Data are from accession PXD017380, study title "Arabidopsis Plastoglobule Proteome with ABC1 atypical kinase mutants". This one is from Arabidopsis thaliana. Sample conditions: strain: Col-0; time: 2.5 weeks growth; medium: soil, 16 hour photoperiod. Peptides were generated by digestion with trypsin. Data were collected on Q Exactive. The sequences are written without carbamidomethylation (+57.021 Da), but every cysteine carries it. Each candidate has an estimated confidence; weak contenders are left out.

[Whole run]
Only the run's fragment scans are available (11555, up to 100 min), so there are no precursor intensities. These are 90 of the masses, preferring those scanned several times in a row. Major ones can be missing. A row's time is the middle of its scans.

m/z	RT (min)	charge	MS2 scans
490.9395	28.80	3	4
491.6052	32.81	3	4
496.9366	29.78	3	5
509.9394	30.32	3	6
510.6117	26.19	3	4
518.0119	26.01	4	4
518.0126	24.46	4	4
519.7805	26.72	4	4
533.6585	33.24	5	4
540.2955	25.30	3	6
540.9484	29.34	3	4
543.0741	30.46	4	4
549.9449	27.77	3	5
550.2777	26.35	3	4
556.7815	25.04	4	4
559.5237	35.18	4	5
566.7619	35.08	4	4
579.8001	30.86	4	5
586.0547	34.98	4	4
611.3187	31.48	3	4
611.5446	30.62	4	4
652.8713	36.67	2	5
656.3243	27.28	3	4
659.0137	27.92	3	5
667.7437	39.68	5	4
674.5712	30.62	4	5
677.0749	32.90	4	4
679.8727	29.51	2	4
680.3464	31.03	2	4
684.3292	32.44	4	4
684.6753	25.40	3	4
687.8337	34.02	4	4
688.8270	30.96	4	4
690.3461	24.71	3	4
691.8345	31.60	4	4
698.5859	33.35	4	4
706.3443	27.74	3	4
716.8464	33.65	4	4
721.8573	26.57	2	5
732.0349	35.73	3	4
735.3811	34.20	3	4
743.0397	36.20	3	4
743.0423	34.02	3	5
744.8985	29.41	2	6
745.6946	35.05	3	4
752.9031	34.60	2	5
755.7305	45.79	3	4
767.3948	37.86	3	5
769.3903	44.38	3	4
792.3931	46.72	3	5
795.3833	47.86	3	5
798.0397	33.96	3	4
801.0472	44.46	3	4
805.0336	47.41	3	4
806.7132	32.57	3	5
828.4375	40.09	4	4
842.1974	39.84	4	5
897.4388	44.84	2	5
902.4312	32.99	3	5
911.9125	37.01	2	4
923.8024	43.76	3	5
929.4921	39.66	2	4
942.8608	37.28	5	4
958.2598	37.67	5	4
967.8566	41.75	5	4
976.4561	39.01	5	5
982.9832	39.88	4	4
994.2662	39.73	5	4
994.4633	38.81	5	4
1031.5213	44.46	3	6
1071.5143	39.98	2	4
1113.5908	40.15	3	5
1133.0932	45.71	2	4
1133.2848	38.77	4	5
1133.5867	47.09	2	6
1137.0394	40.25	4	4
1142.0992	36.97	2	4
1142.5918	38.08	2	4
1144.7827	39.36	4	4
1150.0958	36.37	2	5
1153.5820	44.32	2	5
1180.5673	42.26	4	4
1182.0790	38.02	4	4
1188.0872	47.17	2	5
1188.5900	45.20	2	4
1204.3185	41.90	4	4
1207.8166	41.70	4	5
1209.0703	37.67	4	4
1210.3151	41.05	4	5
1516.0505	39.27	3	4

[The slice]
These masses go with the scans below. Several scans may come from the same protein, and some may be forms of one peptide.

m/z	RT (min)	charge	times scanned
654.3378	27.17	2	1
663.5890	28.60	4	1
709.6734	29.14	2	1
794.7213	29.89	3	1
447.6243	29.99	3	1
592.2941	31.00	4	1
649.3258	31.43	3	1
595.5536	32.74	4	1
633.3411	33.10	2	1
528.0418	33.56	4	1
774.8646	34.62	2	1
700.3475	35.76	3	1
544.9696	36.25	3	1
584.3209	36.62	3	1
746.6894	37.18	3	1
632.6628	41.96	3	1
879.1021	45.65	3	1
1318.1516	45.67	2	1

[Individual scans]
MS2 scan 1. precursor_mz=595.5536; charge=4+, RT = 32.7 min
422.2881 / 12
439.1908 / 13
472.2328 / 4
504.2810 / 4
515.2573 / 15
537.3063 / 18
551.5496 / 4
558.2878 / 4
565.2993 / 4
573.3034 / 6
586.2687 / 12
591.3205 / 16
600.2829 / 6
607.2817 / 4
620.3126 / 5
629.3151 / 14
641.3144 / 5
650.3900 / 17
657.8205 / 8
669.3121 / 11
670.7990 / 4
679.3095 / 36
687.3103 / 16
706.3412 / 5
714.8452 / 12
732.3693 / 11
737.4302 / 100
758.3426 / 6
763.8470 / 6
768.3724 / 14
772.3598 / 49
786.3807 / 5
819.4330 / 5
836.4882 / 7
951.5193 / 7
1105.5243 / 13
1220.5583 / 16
Identified fragments: 737.4302 = y6, 772.3598 = b14(2+), 537.3063 = y4, 650.3900 = y5, 687.3103 = b6, 515.2573 = b9(2+), 768.3724 = b7-H2O, 629.3151 = b11(2+), 439.1908 = b4, 714.8452 = b13(2+), 586.2687 = b5, 669.3121 = b6-H2O, 657.8205 = b12(2+), 836.4882 = y7, 951.5193 = y8, 763.8470 = b14-NH3(2+), 706.3412 = b13-NH3(2+), 786.3807 = b7, 620.3126 = b11-H2O(2+), 504.2810 = int(LDKF)
Peptide matches:
#1 SVHDFTVKDIDGNDVSLDKFK, very high, 99%

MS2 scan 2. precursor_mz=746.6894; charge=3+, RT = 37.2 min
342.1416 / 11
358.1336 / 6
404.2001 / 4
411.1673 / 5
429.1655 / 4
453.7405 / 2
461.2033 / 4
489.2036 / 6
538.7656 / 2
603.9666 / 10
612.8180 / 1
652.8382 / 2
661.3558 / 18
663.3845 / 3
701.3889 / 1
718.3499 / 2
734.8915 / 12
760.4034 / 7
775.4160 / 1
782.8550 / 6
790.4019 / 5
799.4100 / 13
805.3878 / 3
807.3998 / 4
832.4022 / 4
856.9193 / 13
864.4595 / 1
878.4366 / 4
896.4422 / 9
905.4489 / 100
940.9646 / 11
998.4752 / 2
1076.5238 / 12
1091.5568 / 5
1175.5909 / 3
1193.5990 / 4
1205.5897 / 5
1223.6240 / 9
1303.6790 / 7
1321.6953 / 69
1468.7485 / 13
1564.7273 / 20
Identified fragments: 905.4489 = y15(2+), 1321.6953 = y11, 661.3558 = y11(2+), 799.4100 = y13(2+), 1468.7485 = y12, 856.9193 = y14(2+), 734.8915 = y12(2+), 940.9646 = y16(2+), 896.4422 = y15-H2O(2+), 1303.6790 = y11-H2O, 358.1336 = b3, 790.4019 = y13-H2O(2+), 411.1673 = b4-H2O, 429.1655 = b4, 652.8382 = y11-NH3(2+), 864.4595 = y7, 612.8180 = y10(2+)
Peptide matches:
#1 ENNAPDEFPNFVREGFEVK, high, 90%

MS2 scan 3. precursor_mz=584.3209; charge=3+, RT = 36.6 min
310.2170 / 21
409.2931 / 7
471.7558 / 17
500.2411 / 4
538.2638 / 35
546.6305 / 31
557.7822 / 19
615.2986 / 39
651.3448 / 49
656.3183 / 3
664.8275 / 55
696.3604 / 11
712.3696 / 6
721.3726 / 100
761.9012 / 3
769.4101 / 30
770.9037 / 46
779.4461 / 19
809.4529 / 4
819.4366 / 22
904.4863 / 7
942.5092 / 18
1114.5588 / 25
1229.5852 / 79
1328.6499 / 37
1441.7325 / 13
Identified fragments: 721.3726 = y12(2+), 1229.5852 = y10, 664.8275 = y11(2+), 651.3448 = y5, 770.9037 = y13(2+), 615.2986 = y10(2+), 1328.6499 = y11, 538.2638 = y4, 1114.5588 = y9, 819.4366 = y14(2+), 310.2170 = b3, 557.7822 = y9(2+), 779.4461 = y6, 942.5092 = y7, 471.7558 = y7(2+), 1441.7325 = y12, 712.3696 = y12-H2O(2+), 809.4529 = b8, 656.3183 = y11-NH3(2+), 761.9012 = y13-H2O(2+)
Peptide matches:
#1 IPVLVDGDYKIFESR, very high, 99%

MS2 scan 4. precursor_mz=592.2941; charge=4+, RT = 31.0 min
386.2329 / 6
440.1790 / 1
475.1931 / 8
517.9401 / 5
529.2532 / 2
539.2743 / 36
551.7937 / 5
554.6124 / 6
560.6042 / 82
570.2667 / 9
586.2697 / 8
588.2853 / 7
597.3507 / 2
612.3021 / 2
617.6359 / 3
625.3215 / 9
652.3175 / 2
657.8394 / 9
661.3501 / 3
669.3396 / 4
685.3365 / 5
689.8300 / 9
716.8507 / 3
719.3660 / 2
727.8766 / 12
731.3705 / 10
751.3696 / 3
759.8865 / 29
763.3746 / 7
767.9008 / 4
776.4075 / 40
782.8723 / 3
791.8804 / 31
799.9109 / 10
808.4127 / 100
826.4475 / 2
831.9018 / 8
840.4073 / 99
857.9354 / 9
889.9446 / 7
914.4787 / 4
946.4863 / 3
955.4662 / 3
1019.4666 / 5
Identified fragments: 808.4127 = y15-CH4SO(2+), 840.4073 = y15(2+), 560.6042 = y15(3+), 791.8804 = y14(2+), 759.8865 = y14-CH4SO(2+), 731.3705 = y13-CH4SO(2+), 570.2667 = b6-H2O, 657.8394 = y12-CH4SO(2+), 625.3215 = y11(2+), 689.8300 = y12(2+), 475.1931 = b5, 831.9018 = y15-NH3(2+), 763.3746 = y13(2+), 588.2853 = b6, 889.9446 = y16(2+), 551.7937 = y10(2+), 914.4787 = y8-H2O, 669.3396 = b7-H2O, 661.3501 = y6, 946.4863 = y17(2+), 782.8723 = y14-H2O(2+), 597.3507 = y6-CH4SO
Peptide matches:
#1 MGTNALVPGFEM(ox)GIRDM(ox)KPGGR, high, 90%

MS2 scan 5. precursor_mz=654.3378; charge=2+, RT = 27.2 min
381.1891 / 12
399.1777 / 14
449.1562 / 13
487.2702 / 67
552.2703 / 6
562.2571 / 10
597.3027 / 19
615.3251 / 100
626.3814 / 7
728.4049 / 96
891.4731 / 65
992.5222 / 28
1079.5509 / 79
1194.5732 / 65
Identified fragments: 615.3251 = y6, 728.4049 = y7, 1079.5509 = y10, 487.2702 = y5, 891.4731 = y8, 1194.5732 = y11, 992.5222 = y9, 597.3027 = y6-H2O, 562.2571 = b5-H2O
Peptide matches:
#1 IDSTYIQGSPAR, very high, 99%

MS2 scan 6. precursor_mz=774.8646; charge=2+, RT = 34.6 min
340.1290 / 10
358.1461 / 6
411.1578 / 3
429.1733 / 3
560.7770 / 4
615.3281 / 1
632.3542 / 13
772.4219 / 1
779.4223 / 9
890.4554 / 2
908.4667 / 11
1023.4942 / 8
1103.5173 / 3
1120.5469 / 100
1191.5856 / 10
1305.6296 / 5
Compared with scan 2, the neutral mass is about 689.33 Da lighter. Recurring here: scan 2's b4. Shifted by that mass, divided by the ion's charge: scan 2's y11 to 632.3542 (y5 here), y12 to 779.4223 (y6 here), y15(2+) to 560.7770 (y9(2+) here).
Identified fragments: 1120.5469 = y9, 632.3542 = y5, 908.4667 = y7, 1191.5856 = y10, 340.1290 = b3-H2O, 779.4223 = y6, 1023.4942 = y8, 1305.6296 = y11, 560.7770 = y9(2+), 1103.5173 = y9-NH3, 429.1733 = b4, 890.4554 = y7-H2O, 615.3281 = y5-NH3
Peptide matches:
#1 ENNAPDEFPNFVR, very high, 99%

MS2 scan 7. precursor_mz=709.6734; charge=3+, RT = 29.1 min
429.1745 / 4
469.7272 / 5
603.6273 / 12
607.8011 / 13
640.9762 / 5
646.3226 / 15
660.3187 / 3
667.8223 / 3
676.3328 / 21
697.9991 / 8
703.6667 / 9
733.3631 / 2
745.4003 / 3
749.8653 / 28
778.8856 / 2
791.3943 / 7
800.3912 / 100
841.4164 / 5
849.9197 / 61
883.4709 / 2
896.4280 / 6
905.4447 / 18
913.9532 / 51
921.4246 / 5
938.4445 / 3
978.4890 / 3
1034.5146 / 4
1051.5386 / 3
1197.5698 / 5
Identified fragments: 800.3912 = y13(2+), 849.9197 = y14(2+), 913.9532 = y15(2+), 749.8653 = y12(2+), 676.3328 = y11(2+), 905.4447 = y15-NH3(2+), 607.8011 = y10(2+), 703.6667 = precursor-H2O(3+), 1197.5698 = y10-NH3, 841.4164 = y14-NH3(2+), 469.7272 = y8(2+), 921.4246 = y8-NH3, 429.1745 = b4, 1034.5146 = y9-NH3, 1051.5386 = y9, 667.8223 = y11-NH3(2+), 938.4445 = y8
Peptide matches:
#1 DGQQVTFHYIGYNESGRR, high, 90%

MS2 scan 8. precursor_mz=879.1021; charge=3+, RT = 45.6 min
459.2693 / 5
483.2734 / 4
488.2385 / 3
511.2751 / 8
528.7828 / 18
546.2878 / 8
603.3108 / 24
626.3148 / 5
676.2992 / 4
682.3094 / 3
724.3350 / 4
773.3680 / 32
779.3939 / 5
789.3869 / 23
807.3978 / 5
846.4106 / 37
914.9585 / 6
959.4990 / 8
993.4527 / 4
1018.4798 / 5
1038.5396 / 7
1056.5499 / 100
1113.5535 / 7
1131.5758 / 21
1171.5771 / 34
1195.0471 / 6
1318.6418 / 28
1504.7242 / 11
Identified fragments: 1056.5499 = y11, 846.4106 = y9, 1171.5771 = y12, 1318.6418 = y13, 603.3108 = y7, 789.3869 = y8, 1131.5758 = b12, 528.7828 = y11(2+), 1504.7242 = y14, 959.4990 = y10, 546.2878 = y6, 1113.5535 = b12-H2O, 1038.5396 = y11-H2O, 914.9585 = y18(2+), 807.3978 = b8, 779.3939 = a8, 1018.4798 = b11, 626.3148 = b7-H2O, 488.2385 = b5
Peptide matches:
#1 LTGTDVGYPGGLWFDPLGWGSGSPAK, high, 90%

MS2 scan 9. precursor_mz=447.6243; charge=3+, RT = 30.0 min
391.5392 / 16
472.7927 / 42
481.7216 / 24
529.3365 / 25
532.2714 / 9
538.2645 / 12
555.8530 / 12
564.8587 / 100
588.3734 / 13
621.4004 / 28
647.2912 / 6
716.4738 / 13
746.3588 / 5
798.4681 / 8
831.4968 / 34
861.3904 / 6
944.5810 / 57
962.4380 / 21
Identified fragments: 564.8587 = y10(2+), 944.5810 = y8, 472.7927 = y8(2+), 831.4968 = y7, 621.4004 = y11(2+), 529.3365 = y9(2+), 716.4738 = y6, 588.3734 = y5, 555.8530 = y10-H2O(2+)
Peptide matches:
#1 VIAILDKIKAEK, very high, 99%

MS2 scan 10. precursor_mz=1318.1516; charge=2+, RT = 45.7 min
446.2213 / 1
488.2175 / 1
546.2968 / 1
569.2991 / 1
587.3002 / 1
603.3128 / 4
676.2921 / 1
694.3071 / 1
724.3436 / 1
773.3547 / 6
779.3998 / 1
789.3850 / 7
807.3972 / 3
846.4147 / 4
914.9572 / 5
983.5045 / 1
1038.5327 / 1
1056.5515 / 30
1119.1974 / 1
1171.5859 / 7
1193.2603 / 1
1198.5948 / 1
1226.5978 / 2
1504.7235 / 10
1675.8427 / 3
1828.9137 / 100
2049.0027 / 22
The same neutral mass as scan 8, in a different charge state and at about the same time. The peaks in common include that scan's y6, y7, y8, y9, y11, y12, y14 and y18(2+).
Identified fragments: 1828.9137 = y18, 1056.5515 = y11, 2049.0027 = y20, 1504.7235 = y14, 1171.5859 = y12, 789.3850 = y8, 914.9572 = y18(2+), 846.4147 = y9, 603.3128 = y7, 807.3972 = b8, 779.3998 = a8, 569.2991 = b6-H2O, 587.3002 = b6, 546.2968 = y6, 1038.5327 = y11-H2O
Peptide matches:
#1 LTGTDVGYPGGLWFDPLGWGSGSPAK, high, 90%

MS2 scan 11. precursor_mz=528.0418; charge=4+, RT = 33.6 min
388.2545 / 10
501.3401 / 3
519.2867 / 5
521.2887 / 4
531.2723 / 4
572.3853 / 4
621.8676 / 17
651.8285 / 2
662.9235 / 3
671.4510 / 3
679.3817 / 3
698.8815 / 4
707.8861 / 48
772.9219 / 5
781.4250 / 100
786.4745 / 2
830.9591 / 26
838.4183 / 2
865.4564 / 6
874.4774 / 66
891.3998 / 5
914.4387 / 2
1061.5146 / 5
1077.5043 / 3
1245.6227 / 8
Identified fragments: 781.4250 = y15(2+), 874.4774 = y17(2+), 707.8861 = y14(2+), 830.9591 = y16(2+), 621.8676 = y12(2+), 388.2545 = y4, 865.4564 = y17-H2O(2+), 772.9219 = y15-NH3(2+), 521.2887 = y15(3+), 572.3853 = y6, 698.8815 = y14-H2O(2+), 679.3817 = y13(2+), 501.3401 = y5, 671.4510 = y7, 786.4745 = y8
Peptide matches:
#1 VYVSVFGDDRGKDVAIAGLK, very high, 99%

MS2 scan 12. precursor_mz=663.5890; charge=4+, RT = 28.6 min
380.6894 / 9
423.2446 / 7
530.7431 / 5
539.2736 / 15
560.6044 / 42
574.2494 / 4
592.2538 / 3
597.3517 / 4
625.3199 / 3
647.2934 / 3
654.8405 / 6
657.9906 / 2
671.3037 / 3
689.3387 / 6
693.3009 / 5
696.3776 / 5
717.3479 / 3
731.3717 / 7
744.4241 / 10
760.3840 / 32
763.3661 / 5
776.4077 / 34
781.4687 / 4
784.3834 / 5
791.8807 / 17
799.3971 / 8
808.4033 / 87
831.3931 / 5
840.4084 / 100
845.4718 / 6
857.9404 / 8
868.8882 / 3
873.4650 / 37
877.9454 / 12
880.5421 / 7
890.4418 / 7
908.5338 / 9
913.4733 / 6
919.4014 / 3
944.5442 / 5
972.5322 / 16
Identified fragments: 840.4084 = y15(2+), 560.6044 = y15(3+), 873.4650 = b8, 760.3840 = b7, 791.8807 = y14(2+), 972.5322 = b9, 908.5338 = b9-CH4SO, 380.6894 = b7(2+), 689.3387 = b6, 845.4718 = a8, 763.3661 = y13(2+), 944.5442 = a9, 831.3931 = y15-H2O(2+), 696.3776 = b7-CH4SO, 625.3199 = y11(2+)
Peptide matches:
#1 IRM(ox)GTNALVPGFEMGIRDM(diox)KPGGR, very low, 35%

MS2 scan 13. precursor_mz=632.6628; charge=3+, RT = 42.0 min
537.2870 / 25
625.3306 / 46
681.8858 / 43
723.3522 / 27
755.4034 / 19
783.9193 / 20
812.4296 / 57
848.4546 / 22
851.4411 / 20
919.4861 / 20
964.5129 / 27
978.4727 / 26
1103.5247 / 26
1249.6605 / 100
Identified fragments: 1249.6605 = y10, 812.4296 = y14(2+), 625.3306 = y10(2+), 681.8858 = y11(2+), 723.3522 = y5, 964.5129 = y7, 851.4411 = y6, 783.9193 = y13(2+), 755.4034 = y12(2+)
Peptide matches:
#1 SNAGGFLGDIIKWNFEK, very high, 99%

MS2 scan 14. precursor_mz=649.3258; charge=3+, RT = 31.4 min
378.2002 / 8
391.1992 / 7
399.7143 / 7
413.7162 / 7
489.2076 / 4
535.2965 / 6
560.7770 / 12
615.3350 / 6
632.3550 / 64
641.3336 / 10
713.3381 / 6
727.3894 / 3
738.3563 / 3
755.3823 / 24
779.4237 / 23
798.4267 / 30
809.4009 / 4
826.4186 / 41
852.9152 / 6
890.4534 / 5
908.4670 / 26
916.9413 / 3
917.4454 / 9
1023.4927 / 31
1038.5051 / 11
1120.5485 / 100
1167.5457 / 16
Relative to scan 6, the neutral mass is about 397.24 Da heavier. Shared peaks include that scan's y5, y6, y7, y8, y9 and y9(2+). Moved by the same mass: that scan's b4 to 826.4186 (b7 here).
Identified fragments: 1120.5485 = y9, 632.3550 = y5, 826.4186 = b7, 1023.4927 = y8, 798.4267 = a7, 908.4670 = y7, 755.3823 = b6, 779.4237 = y6, 1167.5457 = b10, 560.7770 = y9(2+), 1038.5051 = b9, 641.3336 = b5, 413.7162 = b7(2+), 852.9152 = y14(2+), 535.2965 = y4, 890.4534 = y7-H2O, 809.4009 = b7-NH3, 727.3894 = a6, 916.9413 = y15(2+), 738.3563 = b6-NH3
Peptide matches:
#1 IQRENNAPDEFPNFVR, very high, 99%

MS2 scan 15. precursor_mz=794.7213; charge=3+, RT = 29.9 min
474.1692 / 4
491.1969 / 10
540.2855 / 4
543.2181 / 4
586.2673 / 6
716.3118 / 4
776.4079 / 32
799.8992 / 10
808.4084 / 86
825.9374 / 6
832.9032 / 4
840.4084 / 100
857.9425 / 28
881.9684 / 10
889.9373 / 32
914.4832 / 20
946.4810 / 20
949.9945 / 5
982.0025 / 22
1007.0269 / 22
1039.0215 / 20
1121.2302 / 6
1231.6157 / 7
Identified fragments: 840.4084 = y15(2+), 889.9373 = y16(2+), 982.0025 = y18(2+), 1039.0215 = y19(2+), 946.4810 = y17(2+), 491.1969 = b5, 1231.6157 = y11-H2O, 586.2673 = b6-H2O, 474.1692 = b5-NH3
Peptide matches:
#1 M(ox)GTNALVPGFEMGIRDM(diox)KPGGR, very low, 20%
#2 M(ox)GTNALVPGFEM(diox)GIRDMKPGGR, very low, 15%

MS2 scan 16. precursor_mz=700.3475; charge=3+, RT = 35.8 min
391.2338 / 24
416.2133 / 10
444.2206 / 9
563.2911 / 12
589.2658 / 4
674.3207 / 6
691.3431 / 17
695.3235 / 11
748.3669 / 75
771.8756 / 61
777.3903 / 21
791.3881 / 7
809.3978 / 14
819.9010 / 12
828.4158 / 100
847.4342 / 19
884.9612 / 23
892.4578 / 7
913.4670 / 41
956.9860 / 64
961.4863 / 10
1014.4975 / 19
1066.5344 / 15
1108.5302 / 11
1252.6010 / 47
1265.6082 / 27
Identified fragments: 828.4158 = y14(2+), 748.3669 = y7, 956.9860 = y17(2+), 771.8756 = y13(2+), 1252.6010 = b11, 913.4670 = y16(2+), 391.2338 = y3, 884.9612 = y15(2+), 1014.4975 = y18(2+), 847.4342 = y8, 691.3431 = y6, 563.2911 = y5, 819.9010 = y14-NH3(2+), 961.4863 = y9, 674.3207 = y6-NH3
Peptide matches:
#1 ADSGLIYRDFNVGQGDFPK, very high, 99%

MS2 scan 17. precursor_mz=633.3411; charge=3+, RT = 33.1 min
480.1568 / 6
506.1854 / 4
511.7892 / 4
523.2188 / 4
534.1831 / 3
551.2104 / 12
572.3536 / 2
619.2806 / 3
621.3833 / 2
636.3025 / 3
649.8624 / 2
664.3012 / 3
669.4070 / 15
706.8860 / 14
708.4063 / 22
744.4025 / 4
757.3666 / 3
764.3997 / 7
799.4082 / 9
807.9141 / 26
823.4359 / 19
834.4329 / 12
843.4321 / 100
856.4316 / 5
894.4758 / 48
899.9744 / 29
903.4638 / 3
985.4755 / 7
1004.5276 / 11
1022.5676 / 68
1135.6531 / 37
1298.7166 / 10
Identified fragments: 843.4321 = y15(2+), 1022.5676 = y9, 894.4758 = y8, 1135.6531 = y10, 899.9744 = y16(2+), 807.9141 = y14(2+), 708.4063 = y6, 823.4359 = y7, 706.8860 = y12(2+), 834.4329 = y15-H2O(2+), 1298.7166 = y11, 799.4082 = y14-NH3(2+), 764.3997 = y13(2+), 511.7892 = y9(2+), 649.8624 = y11(2+)
Peptide matches:
#1 VLASDNYIKADSGLIYR, very high, 99%

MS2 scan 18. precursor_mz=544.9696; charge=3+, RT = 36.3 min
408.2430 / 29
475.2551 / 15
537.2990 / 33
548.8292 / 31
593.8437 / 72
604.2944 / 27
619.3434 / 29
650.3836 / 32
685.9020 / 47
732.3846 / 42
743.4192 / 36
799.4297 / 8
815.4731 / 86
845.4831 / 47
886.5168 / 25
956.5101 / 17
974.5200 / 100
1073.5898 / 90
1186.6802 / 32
Identified fragments: 974.5200 = y8, 1073.5898 = y9, 593.8437 = y10(2+), 685.9020 = y12(2+), 845.4831 = y7, 732.3846 = y6, 743.4192 = y13(2+), 537.2990 = y9(2+), 650.3836 = y11(2+), 1186.6802 = y10, 604.2944 = y5, 956.5101 = y8-H2O, 475.2551 = y4
Peptide matches:
#1 FDALLVELKEAEQK, very high, 99%

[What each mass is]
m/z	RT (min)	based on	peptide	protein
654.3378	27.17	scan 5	IDSTYIQGSPAR	FKBP20-2
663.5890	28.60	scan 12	IRM(ox)GTNALVPGFEMGIRDM(diox)KPGGR (only a guess)	FKBP20-2, if the peptide is right
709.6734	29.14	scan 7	DGQQVTFHYIGYNESGRR	FKBP20-2
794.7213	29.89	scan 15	M(ox)GTNALVPGFEMGIRDM(diox)KPGGR (only a guess)	FKBP20-2, if the peptide is right
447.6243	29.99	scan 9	VIAILDKIKAEK	At4g34730
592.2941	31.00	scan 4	MGTNALVPGFEM(ox)GIRDM(ox)KPGGR	FKBP20-2
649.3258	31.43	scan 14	IQRENNAPDEFPNFVR	FKBP20-2
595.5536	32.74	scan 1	SVHDFTVKDIDGNDVSLDKFK	GPX7
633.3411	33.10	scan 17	VLASDNYIKADSGLIYR	FKBP20-2
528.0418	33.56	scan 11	VYVSVFGDDRGKDVAIAGLK	At4g34730
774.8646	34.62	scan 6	ENNAPDEFPNFVR	FKBP20-2
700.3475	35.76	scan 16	ADSGLIYRDFNVGQGDFPK	FKBP20-2
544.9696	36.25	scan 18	FDALLVELKEAEQK	At3g52300
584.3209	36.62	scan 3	IPVLVDGDYKIFESR	GSTF10
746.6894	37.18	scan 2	ENNAPDEFPNFVREGFEVK	FKBP20-2
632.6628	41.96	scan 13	SNAGGFLGDIIKWNFEK	GPX7
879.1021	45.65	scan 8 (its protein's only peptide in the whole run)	LTGTDVGYPGGLWFDPLGWGSGSPAK	LHCA2 (rests on one peptide)
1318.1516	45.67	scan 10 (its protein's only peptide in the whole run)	LTGTDVGYPGGLWFDPLGWGSGSPAK	LHCA2 (rests on one peptide)

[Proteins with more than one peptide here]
- Scans 1 and 13: 2 peptides of Putative glutathione peroxidase 7, chloroplastic (GPX7, Q9SZ54). These scans cover residues 75-95 and 185-201 of its 233 residues.
- Scans 2, 4, 5, 6, 7, 14, 16 and 17: 8 peptides of Peptidyl-prolyl cis-trans isomerase FKBP20-2, chloroplastic (FKBP20-2, Q0WRJ7). These scans cover residues 87-166 and 169-190 of its 242 residues. Scans 12 and 15 may belong here too.
- Scans 9 and 11: 2 peptides of Probable ribosome-binding factor A, chloroplastic (At4g34730, O65693). These scans cover residues 117-136 and 172-183 of its 215 residues.